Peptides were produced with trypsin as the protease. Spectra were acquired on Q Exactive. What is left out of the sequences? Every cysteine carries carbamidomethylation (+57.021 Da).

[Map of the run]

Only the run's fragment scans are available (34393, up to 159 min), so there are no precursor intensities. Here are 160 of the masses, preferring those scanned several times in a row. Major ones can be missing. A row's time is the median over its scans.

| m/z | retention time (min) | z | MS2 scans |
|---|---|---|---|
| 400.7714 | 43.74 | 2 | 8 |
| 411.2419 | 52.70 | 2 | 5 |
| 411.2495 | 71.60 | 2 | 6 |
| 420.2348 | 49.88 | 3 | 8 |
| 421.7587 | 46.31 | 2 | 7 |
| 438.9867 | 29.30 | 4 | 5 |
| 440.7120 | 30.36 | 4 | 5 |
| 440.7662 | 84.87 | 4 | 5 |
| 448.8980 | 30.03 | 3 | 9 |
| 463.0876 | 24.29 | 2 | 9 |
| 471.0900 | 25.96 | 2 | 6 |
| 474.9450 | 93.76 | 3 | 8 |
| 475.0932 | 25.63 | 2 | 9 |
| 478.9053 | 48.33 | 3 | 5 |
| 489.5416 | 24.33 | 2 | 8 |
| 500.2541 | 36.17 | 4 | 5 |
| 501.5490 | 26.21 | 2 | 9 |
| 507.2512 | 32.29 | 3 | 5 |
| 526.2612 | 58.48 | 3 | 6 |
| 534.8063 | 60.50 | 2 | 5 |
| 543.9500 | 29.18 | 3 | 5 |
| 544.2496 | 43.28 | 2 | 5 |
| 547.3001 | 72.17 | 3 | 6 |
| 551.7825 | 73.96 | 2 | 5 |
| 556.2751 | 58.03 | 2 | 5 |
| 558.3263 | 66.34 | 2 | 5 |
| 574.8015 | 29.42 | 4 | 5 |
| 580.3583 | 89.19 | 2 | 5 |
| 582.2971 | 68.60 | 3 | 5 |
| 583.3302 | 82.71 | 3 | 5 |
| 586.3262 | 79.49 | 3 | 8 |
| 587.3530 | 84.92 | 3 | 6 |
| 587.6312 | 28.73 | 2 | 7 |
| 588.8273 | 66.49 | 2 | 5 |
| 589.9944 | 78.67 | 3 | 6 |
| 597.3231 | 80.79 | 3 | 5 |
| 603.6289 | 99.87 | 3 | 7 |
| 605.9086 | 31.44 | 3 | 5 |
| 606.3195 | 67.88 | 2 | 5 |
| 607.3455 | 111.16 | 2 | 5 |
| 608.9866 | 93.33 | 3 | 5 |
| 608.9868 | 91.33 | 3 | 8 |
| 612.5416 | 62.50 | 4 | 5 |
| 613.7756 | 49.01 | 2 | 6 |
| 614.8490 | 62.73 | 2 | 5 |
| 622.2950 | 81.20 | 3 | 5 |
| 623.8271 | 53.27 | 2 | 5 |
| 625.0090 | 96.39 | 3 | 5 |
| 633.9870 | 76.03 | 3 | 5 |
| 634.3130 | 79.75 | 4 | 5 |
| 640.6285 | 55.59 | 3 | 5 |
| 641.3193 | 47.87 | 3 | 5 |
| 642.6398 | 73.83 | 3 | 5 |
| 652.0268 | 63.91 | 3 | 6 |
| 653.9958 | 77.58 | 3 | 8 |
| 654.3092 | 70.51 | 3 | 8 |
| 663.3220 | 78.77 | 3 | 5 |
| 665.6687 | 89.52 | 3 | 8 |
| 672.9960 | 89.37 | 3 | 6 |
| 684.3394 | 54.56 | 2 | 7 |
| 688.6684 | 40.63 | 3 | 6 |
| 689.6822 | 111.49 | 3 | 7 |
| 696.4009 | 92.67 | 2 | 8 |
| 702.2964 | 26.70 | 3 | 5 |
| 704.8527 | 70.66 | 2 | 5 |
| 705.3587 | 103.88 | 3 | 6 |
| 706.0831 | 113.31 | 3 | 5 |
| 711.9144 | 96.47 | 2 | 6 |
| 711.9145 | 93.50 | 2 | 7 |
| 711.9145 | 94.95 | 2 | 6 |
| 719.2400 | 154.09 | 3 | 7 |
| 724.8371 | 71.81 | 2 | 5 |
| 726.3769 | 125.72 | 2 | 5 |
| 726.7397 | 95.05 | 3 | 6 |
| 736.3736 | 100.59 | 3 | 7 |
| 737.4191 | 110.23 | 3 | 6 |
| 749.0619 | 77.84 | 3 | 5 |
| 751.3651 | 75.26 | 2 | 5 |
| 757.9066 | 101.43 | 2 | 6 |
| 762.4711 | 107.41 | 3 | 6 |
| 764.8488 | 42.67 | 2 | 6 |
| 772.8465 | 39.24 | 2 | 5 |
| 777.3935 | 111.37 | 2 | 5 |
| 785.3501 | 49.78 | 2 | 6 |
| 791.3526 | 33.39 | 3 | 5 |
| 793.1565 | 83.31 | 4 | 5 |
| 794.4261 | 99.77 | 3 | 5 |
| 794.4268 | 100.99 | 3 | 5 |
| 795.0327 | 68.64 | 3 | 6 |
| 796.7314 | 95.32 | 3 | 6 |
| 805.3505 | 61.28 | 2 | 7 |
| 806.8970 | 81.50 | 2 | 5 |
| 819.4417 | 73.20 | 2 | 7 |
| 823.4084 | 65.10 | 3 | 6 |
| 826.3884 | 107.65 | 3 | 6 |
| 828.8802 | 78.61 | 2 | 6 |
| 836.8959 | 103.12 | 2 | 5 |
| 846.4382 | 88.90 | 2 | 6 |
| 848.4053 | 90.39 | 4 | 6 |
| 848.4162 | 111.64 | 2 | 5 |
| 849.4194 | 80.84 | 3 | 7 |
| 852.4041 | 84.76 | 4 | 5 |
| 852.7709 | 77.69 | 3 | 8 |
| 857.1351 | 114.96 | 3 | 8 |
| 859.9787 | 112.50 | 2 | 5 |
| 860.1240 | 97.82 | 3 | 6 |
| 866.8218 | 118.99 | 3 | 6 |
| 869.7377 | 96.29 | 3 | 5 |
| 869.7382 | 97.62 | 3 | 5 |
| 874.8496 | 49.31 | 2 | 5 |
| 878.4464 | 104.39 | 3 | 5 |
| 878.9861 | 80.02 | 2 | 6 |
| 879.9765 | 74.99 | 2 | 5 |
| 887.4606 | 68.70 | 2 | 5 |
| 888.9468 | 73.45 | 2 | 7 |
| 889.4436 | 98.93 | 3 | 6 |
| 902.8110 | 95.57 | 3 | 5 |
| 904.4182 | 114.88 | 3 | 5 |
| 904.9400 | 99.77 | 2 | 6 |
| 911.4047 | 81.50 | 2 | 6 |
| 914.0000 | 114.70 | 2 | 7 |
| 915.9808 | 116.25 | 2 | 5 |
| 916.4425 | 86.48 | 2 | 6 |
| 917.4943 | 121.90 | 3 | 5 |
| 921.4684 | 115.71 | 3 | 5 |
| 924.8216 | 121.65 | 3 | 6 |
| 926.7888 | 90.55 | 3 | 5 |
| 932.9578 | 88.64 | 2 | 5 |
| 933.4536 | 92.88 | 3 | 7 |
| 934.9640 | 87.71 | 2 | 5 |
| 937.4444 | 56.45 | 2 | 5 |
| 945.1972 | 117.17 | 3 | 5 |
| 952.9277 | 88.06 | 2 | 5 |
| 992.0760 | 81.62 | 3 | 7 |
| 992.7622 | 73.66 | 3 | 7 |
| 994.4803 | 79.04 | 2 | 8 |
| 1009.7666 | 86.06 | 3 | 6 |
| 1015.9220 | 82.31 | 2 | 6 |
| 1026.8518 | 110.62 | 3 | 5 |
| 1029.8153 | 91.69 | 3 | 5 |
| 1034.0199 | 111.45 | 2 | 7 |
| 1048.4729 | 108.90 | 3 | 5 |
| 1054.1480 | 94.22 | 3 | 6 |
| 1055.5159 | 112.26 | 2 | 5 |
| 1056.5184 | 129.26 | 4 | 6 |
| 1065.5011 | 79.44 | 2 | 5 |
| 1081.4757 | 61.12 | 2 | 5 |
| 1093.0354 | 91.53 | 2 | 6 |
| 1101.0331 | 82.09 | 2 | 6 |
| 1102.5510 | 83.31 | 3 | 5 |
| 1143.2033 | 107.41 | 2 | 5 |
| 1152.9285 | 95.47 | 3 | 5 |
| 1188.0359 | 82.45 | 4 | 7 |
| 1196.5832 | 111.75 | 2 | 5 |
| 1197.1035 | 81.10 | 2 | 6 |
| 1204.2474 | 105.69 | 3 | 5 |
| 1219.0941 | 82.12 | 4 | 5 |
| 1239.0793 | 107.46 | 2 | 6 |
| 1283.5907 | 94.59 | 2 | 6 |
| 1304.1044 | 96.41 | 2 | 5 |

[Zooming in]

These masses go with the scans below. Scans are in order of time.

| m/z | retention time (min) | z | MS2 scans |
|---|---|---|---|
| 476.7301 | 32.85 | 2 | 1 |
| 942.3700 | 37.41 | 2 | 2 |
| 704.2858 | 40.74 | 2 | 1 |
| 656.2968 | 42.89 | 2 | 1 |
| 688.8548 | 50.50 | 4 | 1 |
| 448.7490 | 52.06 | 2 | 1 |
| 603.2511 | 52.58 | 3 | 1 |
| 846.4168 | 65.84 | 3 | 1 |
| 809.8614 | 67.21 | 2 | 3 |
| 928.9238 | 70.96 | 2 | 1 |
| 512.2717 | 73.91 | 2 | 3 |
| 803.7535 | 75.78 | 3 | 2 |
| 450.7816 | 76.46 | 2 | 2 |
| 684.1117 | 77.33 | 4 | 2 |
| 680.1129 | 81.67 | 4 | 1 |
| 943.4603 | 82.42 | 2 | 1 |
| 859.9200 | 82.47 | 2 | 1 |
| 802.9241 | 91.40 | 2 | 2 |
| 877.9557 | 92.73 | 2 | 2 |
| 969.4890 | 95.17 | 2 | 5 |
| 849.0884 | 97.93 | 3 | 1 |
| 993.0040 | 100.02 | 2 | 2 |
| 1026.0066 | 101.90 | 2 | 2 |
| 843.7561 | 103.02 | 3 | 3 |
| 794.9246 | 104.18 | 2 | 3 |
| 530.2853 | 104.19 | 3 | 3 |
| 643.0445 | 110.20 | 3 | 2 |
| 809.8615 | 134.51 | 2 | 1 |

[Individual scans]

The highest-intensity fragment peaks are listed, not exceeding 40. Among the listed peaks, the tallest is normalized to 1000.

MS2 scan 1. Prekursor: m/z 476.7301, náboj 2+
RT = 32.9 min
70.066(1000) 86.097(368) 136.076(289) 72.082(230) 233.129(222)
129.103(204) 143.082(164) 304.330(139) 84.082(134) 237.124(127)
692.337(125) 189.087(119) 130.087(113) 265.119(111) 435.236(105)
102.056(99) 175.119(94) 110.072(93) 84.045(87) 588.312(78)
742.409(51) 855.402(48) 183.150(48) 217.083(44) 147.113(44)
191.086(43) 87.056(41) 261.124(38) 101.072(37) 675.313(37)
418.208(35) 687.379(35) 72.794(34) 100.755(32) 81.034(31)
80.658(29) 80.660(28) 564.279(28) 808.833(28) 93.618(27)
Fragment ions: y1 +R at 175.119, y3 +PY at 435.236, y4 +E at 564.279, y5 +Q at 692.337, y6 +Y at 855.402, b2 +PY at 261.124, y3-NH3 at 418.208, y5-NH3 at 675.313, a2 at 233.129, imm(P) at 70.066, imm(E-H2O) at 84.045, imm(Q) at 101.072, imm(E) at 102.056, imm(Y) at 136.076
Best match: PYQEPYR
Match confidence: 0.90

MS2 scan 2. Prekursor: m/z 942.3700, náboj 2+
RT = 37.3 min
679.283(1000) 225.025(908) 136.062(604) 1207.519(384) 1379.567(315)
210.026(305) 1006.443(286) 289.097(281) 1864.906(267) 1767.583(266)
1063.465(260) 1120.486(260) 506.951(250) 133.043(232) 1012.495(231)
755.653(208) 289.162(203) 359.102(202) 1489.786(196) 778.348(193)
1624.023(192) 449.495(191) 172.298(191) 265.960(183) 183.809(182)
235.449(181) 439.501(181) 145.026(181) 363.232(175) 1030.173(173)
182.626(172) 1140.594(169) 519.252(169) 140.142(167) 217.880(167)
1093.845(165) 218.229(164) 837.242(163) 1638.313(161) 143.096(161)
Fragment ions: y3 +GGR at 289.162, y5 +ET at 519.252, y6 +C at 679.283, y7 +V at 778.348, y9 +PM at 1006.443, y10 +G at 1063.465, y11 +G at 1120.486, y12 +S at 1207.519, y14 +GD at 1379.567, b3-H2O at 359.102, imm(C(cam)) at 133.043
Best match: DTCQGDSGGPMVCETGGR
Match confidence: 0.99

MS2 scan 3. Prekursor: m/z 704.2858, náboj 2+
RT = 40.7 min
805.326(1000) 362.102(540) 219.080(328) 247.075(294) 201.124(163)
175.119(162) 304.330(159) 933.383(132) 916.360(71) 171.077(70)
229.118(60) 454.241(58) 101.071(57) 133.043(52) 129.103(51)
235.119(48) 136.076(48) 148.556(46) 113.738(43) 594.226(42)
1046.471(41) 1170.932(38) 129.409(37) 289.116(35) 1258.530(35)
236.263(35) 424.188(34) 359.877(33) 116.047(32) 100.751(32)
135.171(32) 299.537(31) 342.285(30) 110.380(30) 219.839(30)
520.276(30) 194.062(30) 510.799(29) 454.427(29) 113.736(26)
Fragment ions: y1 +R at 175.119, y5 at 594.226, y7 +PN at 805.326, y8 +Q at 933.383, y9 +L at 1046.471, b2 +DM at 247.075, b3 +D at 362.102, y8-NH3 at 916.360, a2 at 219.080, internal-DL-CO at 201.124, internal-DL at 229.118, imm(Q) at 101.071, imm(C(cam)) at 133.043
Best match: DMDLQPNCGSDR
Match confidence: 0.99

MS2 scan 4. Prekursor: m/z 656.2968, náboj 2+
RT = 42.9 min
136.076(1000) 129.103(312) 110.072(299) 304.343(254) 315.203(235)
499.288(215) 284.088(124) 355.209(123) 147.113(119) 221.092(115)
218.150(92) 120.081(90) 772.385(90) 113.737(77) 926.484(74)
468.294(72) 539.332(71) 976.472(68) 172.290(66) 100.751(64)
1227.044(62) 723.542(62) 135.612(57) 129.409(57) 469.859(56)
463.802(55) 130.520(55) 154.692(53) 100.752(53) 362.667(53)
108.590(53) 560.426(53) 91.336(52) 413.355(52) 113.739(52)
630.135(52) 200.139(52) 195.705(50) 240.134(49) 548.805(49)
Fragment ions: y1 +K at 147.113, y2 +A at 218.150, y3 +P at 315.203, y5 +PS at 499.288, y8 +DGT at 772.385, y10 +GF at 976.472, b2 +YG at 221.092, y1-H2O at 129.103, y2-H2O at 200.139, imm(F) at 120.081, imm(Y) at 136.076
Best match: YGDGFDGTPSPAK
Match confidence: 0.99

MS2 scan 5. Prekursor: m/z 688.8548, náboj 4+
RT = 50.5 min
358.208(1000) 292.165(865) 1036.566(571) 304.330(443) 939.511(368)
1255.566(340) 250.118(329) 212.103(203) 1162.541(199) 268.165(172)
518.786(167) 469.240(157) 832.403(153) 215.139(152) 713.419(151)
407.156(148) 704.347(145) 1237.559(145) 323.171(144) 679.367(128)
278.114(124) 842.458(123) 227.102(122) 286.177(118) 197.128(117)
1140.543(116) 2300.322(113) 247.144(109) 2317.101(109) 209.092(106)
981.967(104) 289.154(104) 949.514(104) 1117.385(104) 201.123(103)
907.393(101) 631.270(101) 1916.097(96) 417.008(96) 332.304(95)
Fragment ions: y3 +PNK at 358.208, y6 +LIE at 713.419, y7 +E at 842.458, y8 +P at 939.511, y9 +P at 1036.566, y9(2+) at 518.786, b8 at 949.514, y4-H2O at 469.240, internal-PPELIE at 679.367
Best match: AVYKPIYNHDTGNKDPPELIEPNK
Match confidence: 0.90
Likely co-fragmented peptide: ITAMQQELDAEK (2+, m/z 688.84): b2 at 215.139, b3 at 286.177, y6 at 704.347, y7 at 832.403, y10 at 1162.541

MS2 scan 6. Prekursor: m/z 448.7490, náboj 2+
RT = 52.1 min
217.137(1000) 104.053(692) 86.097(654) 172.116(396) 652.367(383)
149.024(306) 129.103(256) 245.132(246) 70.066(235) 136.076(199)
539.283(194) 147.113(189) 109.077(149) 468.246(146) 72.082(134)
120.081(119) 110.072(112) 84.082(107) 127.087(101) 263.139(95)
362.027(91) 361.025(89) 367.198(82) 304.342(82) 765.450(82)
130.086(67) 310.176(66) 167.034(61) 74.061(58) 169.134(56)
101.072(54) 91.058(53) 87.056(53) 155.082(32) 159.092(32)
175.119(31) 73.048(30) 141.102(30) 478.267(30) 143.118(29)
Fragment ions: y1 +K at 147.113, y2 +Y at 310.176, y3 +G at 367.198, y4 +T at 468.246, y5 +A at 539.283, y6 +L at 652.367, y7 +L at 765.450, b2 +ML at 245.132, y1-H2O at 129.103, y1-NH3 at 130.086, a2 at 217.137, imm(T) at 74.061, imm(K-NH3) at 84.082, imm(L/I) at 86.097, imm(M) at 104.053, imm(Y) at 136.076
Best match: MLLATGYK
Match confidence: 0.99

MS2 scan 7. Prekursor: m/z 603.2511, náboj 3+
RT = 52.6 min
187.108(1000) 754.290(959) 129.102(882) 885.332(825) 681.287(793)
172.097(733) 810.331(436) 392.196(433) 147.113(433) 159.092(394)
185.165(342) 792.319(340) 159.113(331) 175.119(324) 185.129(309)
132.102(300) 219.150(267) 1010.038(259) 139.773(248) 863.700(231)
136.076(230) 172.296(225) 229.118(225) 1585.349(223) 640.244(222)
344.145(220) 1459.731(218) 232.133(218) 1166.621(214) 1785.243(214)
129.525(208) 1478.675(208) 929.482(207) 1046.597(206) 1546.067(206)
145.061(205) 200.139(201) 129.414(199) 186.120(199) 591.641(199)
Fragment ions: y1 +K at 147.113, y3 +NM at 392.196, y6 +SSD at 681.287, y7 +E at 810.331, b2 +SG at 145.061, b6 at 640.244, b7 +N at 754.290, b8 +M at 885.332, y1-H2O at 129.102, y7-H2O at 792.319, imm(W) at 159.092
Best match: SGWHGDNMLESSDNMK
Match confidence: 0.99

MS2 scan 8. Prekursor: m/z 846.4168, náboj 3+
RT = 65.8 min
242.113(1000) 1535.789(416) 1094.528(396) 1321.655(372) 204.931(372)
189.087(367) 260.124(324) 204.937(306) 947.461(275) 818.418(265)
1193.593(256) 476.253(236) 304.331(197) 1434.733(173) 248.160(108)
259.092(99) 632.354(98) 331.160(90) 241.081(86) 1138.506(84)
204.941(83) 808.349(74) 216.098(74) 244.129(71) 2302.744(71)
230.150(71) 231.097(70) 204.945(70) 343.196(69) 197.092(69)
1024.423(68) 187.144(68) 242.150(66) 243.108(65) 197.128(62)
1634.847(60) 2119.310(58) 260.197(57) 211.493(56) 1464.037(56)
Fragment ions: y2 +TK at 248.160, y4 +PM at 476.253, y5 +R at 632.354, y7 +GE at 818.418, y8 +E at 947.461, y9 +F at 1094.528, y10 +V at 1193.593, y11 +Q at 1321.655, y12 +I at 1434.733, y13 +T at 1535.789, y14 +V at 1634.847, b2 +ST at 189.087, b3 +A at 260.124, b4 +A at 331.160, y2-H2O at 230.150, b3-H2O at 242.113, internal-NT at 216.098, internal-IQ at 242.150, internal-NQ at 243.108, internal-TAA at 244.129, internal-TIQ at 343.196
Best match: STAADNQNTVTIQVFEGERPMTK
Match confidence: 0.99

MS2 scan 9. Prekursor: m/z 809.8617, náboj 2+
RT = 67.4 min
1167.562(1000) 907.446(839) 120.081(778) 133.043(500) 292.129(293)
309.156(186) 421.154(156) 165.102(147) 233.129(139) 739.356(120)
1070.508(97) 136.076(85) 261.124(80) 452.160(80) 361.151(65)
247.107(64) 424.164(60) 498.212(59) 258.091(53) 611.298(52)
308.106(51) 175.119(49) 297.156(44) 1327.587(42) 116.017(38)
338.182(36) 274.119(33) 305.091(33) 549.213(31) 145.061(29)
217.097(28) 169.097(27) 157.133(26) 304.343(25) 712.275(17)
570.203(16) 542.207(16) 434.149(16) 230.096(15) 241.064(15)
Fragment ions: y1 +R at 175.119, y2 +Y at 338.182, y3 +C at 498.212, y4 +I at 611.298, y6 +GA at 739.356, y8 +PA at 907.446, y9 +Y at 1070.508, y10 +P at 1167.562, y11 +C at 1327.587, b2 +SG at 145.061, b3 +F at 292.129, b4 +C at 452.160, b5 +P at 549.213, b6 +Y at 712.275, b3-H2O at 274.119, b4-H2O at 434.149, a4 at 424.164, internal-PA at 169.097, internal-CP-CO at 230.096, internal-PY-CO at 233.129, internal-CP at 258.091, internal-PY at 261.124, internal-PAGA at 297.156, internal-FC at 308.106, internal-CPY at 421.154, imm(F) at 120.081, imm(C(cam)) at 133.043, imm(Y) at 136.076
Best match: SGFCPYPAGAICYR
Match confidence: 0.99

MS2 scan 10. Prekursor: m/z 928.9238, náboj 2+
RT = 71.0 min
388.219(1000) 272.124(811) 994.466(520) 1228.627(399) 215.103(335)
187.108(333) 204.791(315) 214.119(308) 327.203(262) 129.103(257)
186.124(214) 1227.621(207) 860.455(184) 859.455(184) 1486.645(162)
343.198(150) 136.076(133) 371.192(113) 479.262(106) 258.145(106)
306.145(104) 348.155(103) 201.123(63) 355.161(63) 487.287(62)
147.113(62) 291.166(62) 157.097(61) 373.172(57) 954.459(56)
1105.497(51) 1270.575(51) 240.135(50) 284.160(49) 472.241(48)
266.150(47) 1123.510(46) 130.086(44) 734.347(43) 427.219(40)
Fragment ions: y1 +K at 147.113, y3 +GS at 291.166, y4 +P at 388.219, y5 +V at 487.287, y9 at 994.466, y11 +FE at 1270.575, y13 +TD at 1486.645, b2 +DV at 215.103, b3 +G at 272.124, b4 +V at 371.192, b5 +T at 472.241, y1-H2O at 129.103, y1-NH3 at 130.086, a2 at 187.108, a4 at 343.198, internal-VG at 157.097, internal-VT at 201.123, internal-GVT-H2O at 240.135, internal-GVT at 258.145, internal-PYS at 348.155, internal-GVTD at 373.172, imm(Y) at 136.076
Best match: DVGVTDFEPYSCVPGSK
Match confidence: 0.99

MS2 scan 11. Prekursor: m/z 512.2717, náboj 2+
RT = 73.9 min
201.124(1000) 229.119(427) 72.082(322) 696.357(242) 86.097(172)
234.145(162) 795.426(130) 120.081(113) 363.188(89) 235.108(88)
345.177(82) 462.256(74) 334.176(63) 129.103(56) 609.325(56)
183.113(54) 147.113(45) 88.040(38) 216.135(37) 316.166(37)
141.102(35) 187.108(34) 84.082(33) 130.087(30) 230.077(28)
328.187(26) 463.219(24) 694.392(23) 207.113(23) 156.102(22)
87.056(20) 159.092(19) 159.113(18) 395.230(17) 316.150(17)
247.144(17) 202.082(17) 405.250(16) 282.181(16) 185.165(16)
Fragment ions: y1 +K at 147.113, y2 +S at 234.145, y3 +E at 363.188, y4 +V at 462.256, y5 +F at 609.325, y6 +S at 696.357, y7 +V at 795.426, b2 +DL at 229.119, b3 +V at 328.187, y1-H2O at 129.103, y1-NH3 at 130.087, y2-H2O at 216.135, y3-H2O at 345.177, a1 at 88.040, a2 at 201.124, internal-VS-CO at 159.113, internal-VS at 187.108, internal-SF-CO at 207.113, internal-SF at 235.108, internal-FV at 247.144, internal-VES at 316.150, internal-VSF-H2O at 316.166, internal-VSF at 334.176, internal-SFVE at 463.219, imm(V) at 72.082, imm(K-NH3) at 84.082, imm(L/I) at 86.097, imm(F) at 120.081
Best match: DLVSFVESK
Match confidence: 0.99

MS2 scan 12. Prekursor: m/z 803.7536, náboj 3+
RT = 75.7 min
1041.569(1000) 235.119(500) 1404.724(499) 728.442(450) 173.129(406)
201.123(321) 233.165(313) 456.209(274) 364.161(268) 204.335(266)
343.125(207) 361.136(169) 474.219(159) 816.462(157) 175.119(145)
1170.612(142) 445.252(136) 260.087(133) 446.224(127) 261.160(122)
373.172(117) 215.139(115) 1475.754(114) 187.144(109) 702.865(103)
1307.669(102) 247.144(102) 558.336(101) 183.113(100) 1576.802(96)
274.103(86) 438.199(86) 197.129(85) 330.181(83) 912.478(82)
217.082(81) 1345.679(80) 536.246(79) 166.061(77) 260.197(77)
Fragment ions: y1 +R at 175.119, y4 +GVN at 445.252, y5 +I at 558.336, y7 +GI at 728.442, y10 +PTD at 1041.569, y11 +E at 1170.612, y12 +H at 1307.669, y13 +P at 1404.724, y13(2+) at 702.865, y14 +A at 1475.754, y15 +T at 1576.802, b2 +IS at 201.123, b4 +GD at 373.172, b5 +T at 474.219, b2-H2O at 183.113, b5-H2O at 456.209, a2 at 173.129, a5 at 446.224, internal-TI-CO at 187.144, internal-TI-H2O at 197.129, internal-TI at 215.139, internal-DT at 217.082, internal-IF-CO at 233.165, internal-PH at 235.119, internal-FV at 247.144, internal-SGD at 260.087, internal-IF at 261.160, internal-GDT at 274.103, internal-SGDT at 361.136, internal-PHE at 364.161
Best match: ISGDTIFVTAPHEPTDGIIGVNR
Match confidence: 0.99

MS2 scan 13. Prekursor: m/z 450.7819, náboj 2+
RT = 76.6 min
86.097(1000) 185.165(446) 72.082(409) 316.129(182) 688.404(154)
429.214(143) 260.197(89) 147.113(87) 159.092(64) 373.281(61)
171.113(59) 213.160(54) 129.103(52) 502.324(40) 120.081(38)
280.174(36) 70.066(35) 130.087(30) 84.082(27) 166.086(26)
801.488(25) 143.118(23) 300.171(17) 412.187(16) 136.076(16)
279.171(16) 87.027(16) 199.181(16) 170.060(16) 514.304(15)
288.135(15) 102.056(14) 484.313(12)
Fragment ions: y1 +K at 147.113, y2 +I at 260.197, y3 +I at 373.281, y4 +E at 502.324, y5 +W at 688.404, y6 +I at 801.488, b2 +VI at 213.160, y1-H2O at 129.103, y1-NH3 at 130.087, y4-H2O at 484.313, a2 at 185.165, internal-WE-CO at 288.135, internal-IW at 300.171, internal-WE at 316.129, internal-IWE at 429.214, imm(V) at 72.082, imm(K-NH3) at 84.082, imm(L/I) at 86.097, imm(E) at 102.056, imm(W) at 159.092
Best match: VIWEIIK
Match confidence: 0.99

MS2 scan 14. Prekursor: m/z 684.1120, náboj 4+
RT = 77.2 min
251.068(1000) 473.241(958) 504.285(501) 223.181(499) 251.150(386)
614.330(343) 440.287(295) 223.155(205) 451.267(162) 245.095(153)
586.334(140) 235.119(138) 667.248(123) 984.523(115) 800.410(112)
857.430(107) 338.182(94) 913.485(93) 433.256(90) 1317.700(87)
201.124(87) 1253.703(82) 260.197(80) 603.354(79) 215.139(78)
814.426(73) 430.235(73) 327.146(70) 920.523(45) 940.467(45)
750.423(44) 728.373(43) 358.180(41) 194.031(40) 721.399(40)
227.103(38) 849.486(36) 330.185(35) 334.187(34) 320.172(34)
Fragment ions: y2 +IK at 260.197, y4 +PM(+15.99) at 504.285, y5 +V at 603.354, y6 +F at 750.423, y7 +Y at 913.485, y8 +A at 984.523, y11 +PHV at 1317.700, b2 +HL at 251.150, b3 +S at 338.182, b4 +L at 451.267, b5 +Y at 614.330, b6 +W at 800.410, b7 +G at 857.430, y4-CH4SO at 440.287, y7-CH4SO at 849.486, y8-CH4SO at 920.523, y11-CH4SO at 1253.703, b3-H2O at 320.172, b4-H2O at 433.256, b8-H2O at 940.467, a2 at 223.155, a5 at 586.334, internal-LS at 201.124, internal-PH at 235.119, internal-PM(+15.99) at 245.095, internal-PHV at 334.187, internal-PM(+15.99)I at 358.180
Best match: HLSLYWGTATTGKPHVAYFVPM(+15.99)IK
Match confidence: 0.99

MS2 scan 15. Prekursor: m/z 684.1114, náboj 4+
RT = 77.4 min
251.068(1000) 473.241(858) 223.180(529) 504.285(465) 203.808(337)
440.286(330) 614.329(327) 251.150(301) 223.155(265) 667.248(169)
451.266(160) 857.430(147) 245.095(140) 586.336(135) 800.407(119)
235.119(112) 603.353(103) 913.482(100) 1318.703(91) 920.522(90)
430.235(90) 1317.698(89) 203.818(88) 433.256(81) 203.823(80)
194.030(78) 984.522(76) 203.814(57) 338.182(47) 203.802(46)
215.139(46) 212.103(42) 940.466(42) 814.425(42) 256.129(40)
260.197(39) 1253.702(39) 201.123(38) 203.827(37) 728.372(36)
The same precursor as scan 14 and at about the same time. The peaks in common include that scan's b6, b7, y2, y4, y5, y7, y8 and y11.
Fragment ions: y2 +IK at 260.197, y4 +PM(+15.99) at 504.285, y5 +V at 603.353, y7 +YF at 913.482, y8 +A at 984.522, y11 +PHV at 1317.698, b2 +HL at 251.150, b3 +S at 338.182, b4 +L at 451.266, b5 +Y at 614.329, b6 +W at 800.407, b7 +G at 857.430, y4-CH4SO at 440.286, y8-CH4SO at 920.522, y11-CH4SO at 1253.702, b4-H2O at 433.256, b8-H2O at 940.466, a2 at 223.155, a5 at 586.336, y11 13C at 1318.703
Best match: HLSLYWGTATTGKPHVAYFVPM(+15.99)IK
Match confidence: 0.99

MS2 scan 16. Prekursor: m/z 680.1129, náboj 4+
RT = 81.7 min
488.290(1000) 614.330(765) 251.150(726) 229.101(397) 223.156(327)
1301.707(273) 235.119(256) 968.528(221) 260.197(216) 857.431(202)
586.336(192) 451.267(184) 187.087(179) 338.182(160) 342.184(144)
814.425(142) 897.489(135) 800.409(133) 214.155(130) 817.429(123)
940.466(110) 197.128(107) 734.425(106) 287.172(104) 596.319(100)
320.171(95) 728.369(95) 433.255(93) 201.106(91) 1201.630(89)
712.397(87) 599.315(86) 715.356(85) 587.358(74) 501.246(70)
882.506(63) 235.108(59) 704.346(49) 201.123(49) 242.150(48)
Relative to scan 15, the neutral mass is about 15.99 Da lighter. Shared peaks include that scan's b2, b3, b4, b5, b6, b7 and y2. Shifted by that mass: scan 15's y4 to 488.290, y5 to 587.358, y7 to 897.489, y8 to 968.528, y11 to 1301.707.
Fragment ions: y2 +IK at 260.197, y4 +PM at 488.290, y5 +V at 587.358, y6 +F at 734.425, y7 +Y at 897.489, y8 +A at 968.528, y11 +PHV at 1301.707, b2 +HL at 251.150, b3 +S at 338.182, b4 +L at 451.267, b5 +Y at 614.330, b6 +W at 800.409, b7 +G at 857.431, b3-H2O at 320.171, b4-H2O at 433.255, b5-H2O at 596.319, b8-H2O at 940.466, a2 at 223.156, a5 at 586.336, internal-VP at 197.128, internal-PM-CO at 201.106, internal-LS at 201.123, internal-PM at 229.101, internal-AY at 235.108, internal-PH at 235.119, internal-TGK at 287.172, internal-PMI at 342.184, internal-PHVAYF at 715.356
Best match: HLSLYWGTATTGKPHVAYFVPMIK
Match confidence: 0.99

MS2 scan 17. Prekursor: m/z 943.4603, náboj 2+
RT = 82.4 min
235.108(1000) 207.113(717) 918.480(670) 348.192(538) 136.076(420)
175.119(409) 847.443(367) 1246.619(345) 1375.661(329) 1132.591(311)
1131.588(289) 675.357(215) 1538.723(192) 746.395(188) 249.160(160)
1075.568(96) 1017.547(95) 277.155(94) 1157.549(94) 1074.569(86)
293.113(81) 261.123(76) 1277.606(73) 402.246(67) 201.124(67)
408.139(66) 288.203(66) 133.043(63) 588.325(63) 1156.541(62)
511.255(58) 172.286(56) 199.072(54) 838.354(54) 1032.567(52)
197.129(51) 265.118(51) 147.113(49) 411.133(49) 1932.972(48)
Fragment ions: y1 +R at 175.119, y2 +I at 288.203, y3 +N at 402.246, y4 +W at 588.325, y5 +S at 675.357, y6 +A at 746.395, y7 +T at 847.443, y8 +A at 918.480, y9 +V at 1017.547, y10 +G at 1074.569, y11 +G at 1131.588, y12 +D at 1246.619, y13 +E at 1375.661, y14 +Y at 1538.723, b2 +SF at 235.108, b3 +L at 348.192, b4 +Y at 511.255, a2 at 207.113, internal-LY-CO at 249.160, internal-YE-CO at 265.118, internal-LY at 277.155, internal-YE at 293.113, internal-YED at 408.139, imm(Y) at 136.076, y10 13C at 1075.568, y11 13C at 1132.591
Best match: SFLYEDGGVATASWNIR
Match confidence: 0.99

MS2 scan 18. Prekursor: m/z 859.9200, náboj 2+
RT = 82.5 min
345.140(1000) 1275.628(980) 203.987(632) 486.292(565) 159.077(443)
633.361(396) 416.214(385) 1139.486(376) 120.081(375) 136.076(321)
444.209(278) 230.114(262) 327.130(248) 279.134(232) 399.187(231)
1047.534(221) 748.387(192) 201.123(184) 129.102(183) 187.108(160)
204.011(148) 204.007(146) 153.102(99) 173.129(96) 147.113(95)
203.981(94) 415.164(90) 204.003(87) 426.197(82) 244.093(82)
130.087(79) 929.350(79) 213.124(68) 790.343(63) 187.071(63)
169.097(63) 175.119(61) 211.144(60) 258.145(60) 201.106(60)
Fragment ions: y1 +K at 147.113, y4 +PLE at 486.292, y5 +F at 633.361, y6 +D at 748.387, y9 +GEI at 1047.534, y11 +PM at 1275.628, b2 +TG at 159.077, b3 +A at 230.114, b4 +D at 345.140, b5 +V at 444.209, y1-H2O at 129.102, y1-NH3 at 130.087, y2-H2O at 258.145, b4-H2O at 327.130, b5-H2O at 426.197, a5 at 416.214, internal-AD at 187.071, internal-PL at 211.144, internal-GAD at 244.093, internal-PMGE at 415.164, imm(F) at 120.081
Best match: TGADVPMGEIDFPLEK
Match confidence: 0.99

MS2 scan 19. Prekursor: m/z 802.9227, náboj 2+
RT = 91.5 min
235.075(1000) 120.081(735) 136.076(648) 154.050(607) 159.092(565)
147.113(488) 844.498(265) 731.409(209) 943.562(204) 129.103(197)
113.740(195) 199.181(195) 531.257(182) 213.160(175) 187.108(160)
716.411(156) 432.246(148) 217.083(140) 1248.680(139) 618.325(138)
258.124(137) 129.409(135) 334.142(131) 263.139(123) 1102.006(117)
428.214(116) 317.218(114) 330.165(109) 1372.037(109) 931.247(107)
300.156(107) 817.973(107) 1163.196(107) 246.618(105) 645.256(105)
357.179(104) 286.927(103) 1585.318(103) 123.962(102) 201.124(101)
Fragment ions: y1 +K at 147.113, y3 +GL at 317.218, y4 +D at 432.246, y5 +W at 618.325, y6 +I at 731.409, y7 +I at 844.498, y8 +V at 943.562, b2 +SM(+15.99) at 235.075, b3 +V at 334.142, y1-H2O at 129.103, b6-NH3 at 645.256, internal-VDNV at 428.214, imm(W) at 159.092
Best match: SM(+15.99)VDNVVIIWDGLK
Match confidence: 0.99

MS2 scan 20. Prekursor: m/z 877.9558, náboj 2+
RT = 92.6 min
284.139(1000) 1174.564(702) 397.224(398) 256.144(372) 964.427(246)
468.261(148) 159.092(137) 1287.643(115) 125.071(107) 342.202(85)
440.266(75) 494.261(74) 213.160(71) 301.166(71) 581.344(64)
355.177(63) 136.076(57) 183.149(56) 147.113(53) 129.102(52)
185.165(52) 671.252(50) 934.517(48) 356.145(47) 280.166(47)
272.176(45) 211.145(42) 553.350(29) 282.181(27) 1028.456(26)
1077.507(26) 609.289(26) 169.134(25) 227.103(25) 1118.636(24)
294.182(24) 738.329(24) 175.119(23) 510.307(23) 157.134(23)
Fragment ions: y1 +K at 147.113, y2 +F at 294.182, y4 +AE at 494.261, y5 +D at 609.289, y6 +E at 738.329, y8 +PE at 964.427, y9 +L at 1077.507, y10 +P at 1174.564, y11 +L at 1287.643, b3 +IAP at 282.181, b4 +W at 468.261, b5 +L at 581.344, y1-H2O at 129.102, a2 at 157.134, a4 at 440.266, a5 at 553.350, internal-APW at 355.177, internal-PEE at 356.145, internal-PWL at 397.224, internal-WLPL at 510.307, internal-PEEDAE at 671.252, imm(W) at 159.092
Best match: IAPWLPLPEEDAEFK
Match confidence: 0.99

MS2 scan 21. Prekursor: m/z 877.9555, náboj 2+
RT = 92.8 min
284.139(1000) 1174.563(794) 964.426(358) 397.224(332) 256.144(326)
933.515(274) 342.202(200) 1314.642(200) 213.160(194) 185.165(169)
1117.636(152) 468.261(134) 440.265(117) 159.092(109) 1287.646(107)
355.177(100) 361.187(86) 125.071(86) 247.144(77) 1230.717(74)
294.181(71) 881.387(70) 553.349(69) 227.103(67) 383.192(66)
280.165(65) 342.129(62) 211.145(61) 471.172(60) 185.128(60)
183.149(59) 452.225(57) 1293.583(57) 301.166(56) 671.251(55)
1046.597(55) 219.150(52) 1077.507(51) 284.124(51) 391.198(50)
Same precursor as scan 20 and at about the same time. Shared peaks include that scan's b4, y2, y8, y9, y10 and y11.
Fragment ions: y2 +FK at 294.181, y8 at 964.426, y9 +L at 1077.507, y10 +P at 1174.563, y11 +L at 1287.646, b2 +IA at 185.128, b4 +PW at 468.261, a4 at 440.265, internal-APW at 355.177, internal-PWL at 397.224, internal-PEED at 471.172, internal-PEEDAE at 671.251, imm(W) at 159.092
Best match: IAPWLPLPEEDAEFK
Match confidence: 0.90

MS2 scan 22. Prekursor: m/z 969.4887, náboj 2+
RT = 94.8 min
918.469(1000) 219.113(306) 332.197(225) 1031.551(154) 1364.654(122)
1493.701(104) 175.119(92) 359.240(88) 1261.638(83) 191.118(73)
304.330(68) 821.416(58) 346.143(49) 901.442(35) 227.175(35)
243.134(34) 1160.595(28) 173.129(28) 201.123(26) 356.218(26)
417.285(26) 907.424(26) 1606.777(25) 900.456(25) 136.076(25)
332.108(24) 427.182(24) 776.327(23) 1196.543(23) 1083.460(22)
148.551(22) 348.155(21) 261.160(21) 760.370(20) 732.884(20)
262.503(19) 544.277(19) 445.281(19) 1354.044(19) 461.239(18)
Fragment ions: none made
Best match: none found

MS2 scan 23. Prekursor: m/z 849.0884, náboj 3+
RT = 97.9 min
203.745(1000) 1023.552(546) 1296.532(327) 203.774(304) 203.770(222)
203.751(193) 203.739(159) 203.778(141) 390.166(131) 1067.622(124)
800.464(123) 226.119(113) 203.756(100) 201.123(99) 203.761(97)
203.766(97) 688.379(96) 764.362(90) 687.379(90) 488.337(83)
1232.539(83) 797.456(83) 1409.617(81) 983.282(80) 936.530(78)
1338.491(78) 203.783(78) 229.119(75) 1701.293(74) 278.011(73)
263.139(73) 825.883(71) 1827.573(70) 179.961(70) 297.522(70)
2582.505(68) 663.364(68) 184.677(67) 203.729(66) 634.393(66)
Fragment ions: y5 at 634.393, y6 +Y at 797.456, y8 +PE at 1023.552, b5 at 663.364, b10 at 1296.532, b11 +I at 1409.617, b10-CH4SO at 1232.539, internal-PEY at 390.166, internal-PEYLNF at 764.362
Best match: RVFIM(+15.99)DNCEDIIPEYLNFIK
Match confidence: 0.90

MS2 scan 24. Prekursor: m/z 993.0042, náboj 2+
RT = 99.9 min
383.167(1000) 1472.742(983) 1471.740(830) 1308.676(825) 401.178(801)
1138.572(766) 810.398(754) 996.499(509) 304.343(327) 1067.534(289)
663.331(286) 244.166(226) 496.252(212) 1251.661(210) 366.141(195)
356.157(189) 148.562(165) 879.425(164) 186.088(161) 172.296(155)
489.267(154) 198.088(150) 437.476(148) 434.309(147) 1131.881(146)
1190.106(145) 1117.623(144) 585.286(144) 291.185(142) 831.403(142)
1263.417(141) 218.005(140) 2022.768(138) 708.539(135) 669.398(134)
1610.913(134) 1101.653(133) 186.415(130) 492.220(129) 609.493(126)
Fragment ions: y4 at 489.267, y6 +SS at 663.331, y7 +F at 810.398, y9 +SV at 996.499, y10 +A at 1067.534, y11 +A at 1138.572, y12 +L at 1251.661, y13 +G at 1308.676, y14 +Y at 1471.740, b2 +AN at 186.088, b4 +NT at 401.178, b4-H2O at 383.167, b5-H2O at 496.252, y14 13C at 1472.742
Best match: ANNTIYGLAASVFSSNIDK
Match confidence: 0.99

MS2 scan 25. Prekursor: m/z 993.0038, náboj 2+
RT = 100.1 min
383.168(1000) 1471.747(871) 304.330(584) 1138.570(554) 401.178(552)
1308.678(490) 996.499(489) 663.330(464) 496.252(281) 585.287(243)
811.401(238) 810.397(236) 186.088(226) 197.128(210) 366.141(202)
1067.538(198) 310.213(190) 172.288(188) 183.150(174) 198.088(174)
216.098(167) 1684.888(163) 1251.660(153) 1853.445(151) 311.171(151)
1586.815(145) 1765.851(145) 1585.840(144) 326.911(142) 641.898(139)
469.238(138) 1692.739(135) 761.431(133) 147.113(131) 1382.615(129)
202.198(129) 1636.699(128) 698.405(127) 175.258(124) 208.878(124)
Same precursor as scan 24 and at about the same time. Recurring here: that scan's y6, y7, y9, y10, y11, y12, y13 and y14.
Fragment ions: y1 +K at 147.113, y6 at 663.330, y7 +F at 810.397, y9 +SV at 996.499, y10 +A at 1067.538, y11 +A at 1138.570, y12 +L at 1251.660, y13 +G at 1308.678, y14 +Y at 1471.747, b2 +AN at 186.088, b4 +NT at 401.178, b4-H2O at 383.168, b5-H2O at 496.252, internal-NT-H2O at 198.088, internal-NT at 216.098, y7 13C at 811.401
Best match: ANNTIYGLAASVFSSNIDK
Match confidence: 0.99

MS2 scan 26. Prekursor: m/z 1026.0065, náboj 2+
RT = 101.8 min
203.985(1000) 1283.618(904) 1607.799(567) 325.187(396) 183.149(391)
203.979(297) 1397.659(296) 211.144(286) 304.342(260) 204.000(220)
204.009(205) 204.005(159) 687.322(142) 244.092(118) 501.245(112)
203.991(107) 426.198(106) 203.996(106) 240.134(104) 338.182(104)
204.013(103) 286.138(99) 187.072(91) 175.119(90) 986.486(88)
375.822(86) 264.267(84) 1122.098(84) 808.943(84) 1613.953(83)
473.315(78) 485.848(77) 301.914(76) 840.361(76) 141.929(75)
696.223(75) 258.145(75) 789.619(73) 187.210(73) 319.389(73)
Fragment ions: y1 +R at 175.119, y2 +Y at 338.182, y3 +Y at 501.245, y4 +W at 687.322, y6 +WL at 986.486, y9 +PEA at 1283.618, y10 +N at 1397.659, y12 +PI at 1607.799, b3 +GTV at 258.145, b3-H2O at 240.134, b5-H2O at 426.198, internal-VGE at 286.138, internal-PIN at 325.187
Best match: GTVGEPINPEAWLWYYR
Match confidence: 0.99

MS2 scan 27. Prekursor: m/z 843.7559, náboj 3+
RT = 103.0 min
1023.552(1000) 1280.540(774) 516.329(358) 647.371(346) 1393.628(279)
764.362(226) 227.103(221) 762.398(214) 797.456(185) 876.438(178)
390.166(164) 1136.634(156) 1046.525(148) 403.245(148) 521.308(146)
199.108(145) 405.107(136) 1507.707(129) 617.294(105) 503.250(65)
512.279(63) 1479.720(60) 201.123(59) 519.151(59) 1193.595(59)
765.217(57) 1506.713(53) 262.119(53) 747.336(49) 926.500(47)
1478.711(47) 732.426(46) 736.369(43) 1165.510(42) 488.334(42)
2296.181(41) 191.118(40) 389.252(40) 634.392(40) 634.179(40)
Against scan 23, this peptide measures about 16.00 Da lighter. The peaks in common include scan 23's y5, y6 and y8. Shifted by that mass: that scan's b5 to 647.371, b10 to 1280.540, b11 to 1393.628.
Fragment ions: y4 at 521.308, y5 +L at 634.392, y6 +Y at 797.456, y7 +E at 926.500, y8 +P at 1023.552, y8(2+) at 512.279, y9 +I at 1136.634, b3 +RVF at 403.245, b4 +I at 516.329, b5 +M at 647.371, b6 +D at 762.398, b7 +N at 876.438, b9 +CE at 1165.510, b10 +D at 1280.540, b11 +I at 1393.628, b12 +I at 1506.713, y3-H2O at 389.252, a4 at 488.334, a12 at 1478.711, internal-PE-CO at 199.108, internal-PE at 227.103, internal-NF at 262.119, internal-PEY at 390.166, internal-CED at 405.107, internal-IPEY at 503.250, internal-DNCE at 519.151, internal-PEYLN at 617.294, internal-PEYLNF at 764.362, a12 13C at 1479.720
Best match: RVFIMDNCEDIIPEYLNFIK
Match confidence: 0.99

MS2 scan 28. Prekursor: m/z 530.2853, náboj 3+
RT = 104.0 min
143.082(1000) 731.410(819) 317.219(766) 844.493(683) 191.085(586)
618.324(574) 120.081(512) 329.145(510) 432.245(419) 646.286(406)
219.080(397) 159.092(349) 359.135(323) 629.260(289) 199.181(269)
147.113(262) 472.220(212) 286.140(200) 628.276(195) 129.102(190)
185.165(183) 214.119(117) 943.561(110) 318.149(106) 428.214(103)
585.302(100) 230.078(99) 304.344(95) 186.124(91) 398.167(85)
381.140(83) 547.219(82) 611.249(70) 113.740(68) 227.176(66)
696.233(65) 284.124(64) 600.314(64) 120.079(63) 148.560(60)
Against scan 19, the neutral mass is about 16.00 Da lighter. Shared peaks include that scan's y1, y3, y4, y5, y6, y7 and y8. Moved by the same mass: scan 19's b2 to 219.080, b3 to 318.149.
Fragment ions: y1 +K at 147.113, y3 +GL at 317.219, y4 +D at 432.245, y5 +W at 618.324, y6 +I at 731.410, y7 +I at 844.493, y8 +V at 943.561, b2 +SM at 219.080, b3 +V at 318.149, b5 +DN at 547.219, b6 +V at 646.286, y1-H2O at 129.102, y5-H2O at 600.314, b6-H2O at 628.276, b6-NH3 at 629.260, a2 at 191.085, internal-NV-CO at 186.124, internal-II-CO at 199.181, internal-NV at 214.119, internal-II at 227.176, internal-DN at 230.078, internal-DGL at 286.140, internal-VDN at 329.145, internal-WDG at 359.135, internal-VDNV at 428.214, internal-IWDG at 472.220, imm(W) at 159.092
Best match: SMVDNVVIIWDGLK
Match confidence: 0.99

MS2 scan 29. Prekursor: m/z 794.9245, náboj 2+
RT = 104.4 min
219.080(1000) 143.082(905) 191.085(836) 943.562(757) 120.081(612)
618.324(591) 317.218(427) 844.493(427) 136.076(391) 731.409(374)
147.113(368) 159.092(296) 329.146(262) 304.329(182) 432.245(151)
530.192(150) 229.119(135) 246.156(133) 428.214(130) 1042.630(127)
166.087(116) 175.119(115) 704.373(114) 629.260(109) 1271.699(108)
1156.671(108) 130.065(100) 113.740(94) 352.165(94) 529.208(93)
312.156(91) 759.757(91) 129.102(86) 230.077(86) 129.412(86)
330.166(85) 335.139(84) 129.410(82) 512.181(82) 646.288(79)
The same neutral mass as scan 28, at another charge and at about the same time. The peaks in common include scan 28's b6, y1, y3, y4, y5, y6, y7 and y8.
Fragment ions: y1 +K at 147.113, y3 +GL at 317.218, y4 +D at 432.245, y5 +W at 618.324, y6 +I at 731.409, y7 +I at 844.493, y8 +V at 943.562, y9 +V at 1042.630, y10 +N at 1156.671, y11 +D at 1271.699, b2 +SM at 219.080, b6 at 646.288, y1-H2O at 129.102, b5-H2O at 529.208, b5-NH3 at 530.192, b6-NH3 at 629.260, a2 at 191.085, internal-DN at 230.077, internal-VDN at 329.146, internal-VDNV at 428.214, imm(W) at 159.092
Best match: SMVDNVVIIWDGLK
Match confidence: 0.99

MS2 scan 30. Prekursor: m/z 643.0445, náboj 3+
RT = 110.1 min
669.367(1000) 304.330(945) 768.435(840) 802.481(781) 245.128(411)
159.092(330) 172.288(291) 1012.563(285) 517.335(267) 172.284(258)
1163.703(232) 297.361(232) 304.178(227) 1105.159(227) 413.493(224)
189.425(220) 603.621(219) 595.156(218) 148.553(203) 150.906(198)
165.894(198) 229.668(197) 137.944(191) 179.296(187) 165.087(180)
Fragment ions: y5 at 517.335, y7 +WV at 802.481, b6 at 669.367, b7 +V at 768.435, b9 +PF at 1012.563, internal-PF at 245.128, imm(W) at 159.092
Best match: IRNAVDVPFLWVISGLK
Match confidence: 0.90

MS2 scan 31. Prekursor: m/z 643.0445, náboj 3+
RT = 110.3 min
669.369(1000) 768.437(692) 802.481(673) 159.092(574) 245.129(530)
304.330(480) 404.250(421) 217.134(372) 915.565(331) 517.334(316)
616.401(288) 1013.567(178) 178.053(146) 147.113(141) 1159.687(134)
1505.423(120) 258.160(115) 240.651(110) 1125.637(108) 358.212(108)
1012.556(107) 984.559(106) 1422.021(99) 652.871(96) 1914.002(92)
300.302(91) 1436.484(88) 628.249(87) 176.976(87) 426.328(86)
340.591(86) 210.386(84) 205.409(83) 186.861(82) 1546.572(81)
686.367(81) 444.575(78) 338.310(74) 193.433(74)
Same precursor as scan 30 and at about the same time. The peaks in common include that scan's b6, b7, b9, y5 and y7.
Fragment ions: y1 +K at 147.113, y4 +SGL at 404.250, y5 +I at 517.334, y6 +V at 616.401, y7 +W at 802.481, y8 +L at 915.565, y10 +PF at 1159.687, b6 at 669.369, b7 +V at 768.437, b9 +PF at 1012.556, b10 +L at 1125.637, a9 at 984.559, internal-PF-CO at 217.134, internal-PF at 245.129, internal-PFL at 358.212, imm(W) at 159.092
Best match: IRNAVDVPFLWVISGLK
Match confidence: 0.99

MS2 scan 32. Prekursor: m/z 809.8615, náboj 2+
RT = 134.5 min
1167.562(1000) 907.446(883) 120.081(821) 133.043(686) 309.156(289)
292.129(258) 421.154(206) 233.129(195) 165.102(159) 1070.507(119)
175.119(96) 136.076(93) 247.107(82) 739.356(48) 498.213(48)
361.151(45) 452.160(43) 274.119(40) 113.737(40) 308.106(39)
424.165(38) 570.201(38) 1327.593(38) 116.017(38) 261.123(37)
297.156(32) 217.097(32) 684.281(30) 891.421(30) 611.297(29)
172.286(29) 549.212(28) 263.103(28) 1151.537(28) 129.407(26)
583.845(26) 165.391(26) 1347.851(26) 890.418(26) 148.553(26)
Same precursor as scan 9, but 67 min later. Recurring here: that scan's y1, y3, y4, y6, y8, y9, y10 and y11.
Fragment ions: y1 +R at 175.119, y3 +CY at 498.213, y4 +I at 611.297, y6 +GA at 739.356, y8 +PA at 907.446, y9 +Y at 1070.507, y10 +P at 1167.562, y11 +C at 1327.593, b3 +SGF at 292.129, b4 +C at 452.160, b5 +P at 549.212, y8-NH3 at 890.418, b3-H2O at 274.119, a4 at 424.165, internal-PY-CO at 233.129, internal-PY at 261.123, internal-PAGA at 297.156, internal-FC at 308.106, internal-CPY at 421.154, imm(F) at 120.081, imm(C(cam)) at 133.043, imm(Y) at 136.076
Best match: SGFCPYPAGAICYR
Match confidence: 0.99

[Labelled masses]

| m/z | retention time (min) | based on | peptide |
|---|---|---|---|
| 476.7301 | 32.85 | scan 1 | PYQEPYR |
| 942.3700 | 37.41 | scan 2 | DTCQGDSGGPMVCETGGR |
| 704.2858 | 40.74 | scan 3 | DMDLQPNCGSDR |
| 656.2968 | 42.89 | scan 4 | YGDGFDGTPSPAK |
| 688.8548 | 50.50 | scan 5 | AVYKPIYNHDTGNKDPPELIEPNK |
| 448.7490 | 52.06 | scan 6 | MLLATGYK |
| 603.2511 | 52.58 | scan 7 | SGWHGDNMLESSDNMK |
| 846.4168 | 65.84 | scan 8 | STAADNQNTVTIQVFEGERPMTK |
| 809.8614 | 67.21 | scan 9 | SGFCPYPAGAICYR |
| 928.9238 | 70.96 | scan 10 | DVGVTDFEPYSCVPGSK |
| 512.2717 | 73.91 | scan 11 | DLVSFVESK |
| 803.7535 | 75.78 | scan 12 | ISGDTIFVTAPHEPTDGIIGVNR |
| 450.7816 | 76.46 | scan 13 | VIWEIIK |
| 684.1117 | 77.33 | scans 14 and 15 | HLSLYWGTATTGKPHVAYFVPM(+15.99)IK |
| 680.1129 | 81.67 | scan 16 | HLSLYWGTATTGKPHVAYFVPMIK |
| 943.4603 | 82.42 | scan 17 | SFLYEDGGVATASWNIR |
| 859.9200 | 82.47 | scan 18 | TGADVPMGEIDFPLEK |
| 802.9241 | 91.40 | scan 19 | SM(+15.99)VDNVVIIWDGLK |
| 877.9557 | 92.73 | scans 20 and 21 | IAPWLPLPEEDAEFK |
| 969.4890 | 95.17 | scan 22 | unknown |
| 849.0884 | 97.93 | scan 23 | RVFIM(+15.99)DNCEDIIPEYLNFIK |
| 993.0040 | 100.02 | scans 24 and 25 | ANNTIYGLAASVFSSNIDK |
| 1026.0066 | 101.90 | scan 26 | GTVGEPINPEAWLWYYR |
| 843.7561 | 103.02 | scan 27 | RVFIMDNCEDIIPEYLNFIK |
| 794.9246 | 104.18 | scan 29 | SMVDNVVIIWDGLK |
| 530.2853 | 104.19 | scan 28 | SMVDNVVIIWDGLK |
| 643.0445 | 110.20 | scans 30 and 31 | IRNAVDVPFLWVISGLK |
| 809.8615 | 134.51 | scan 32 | SGFCPYPAGAICYR |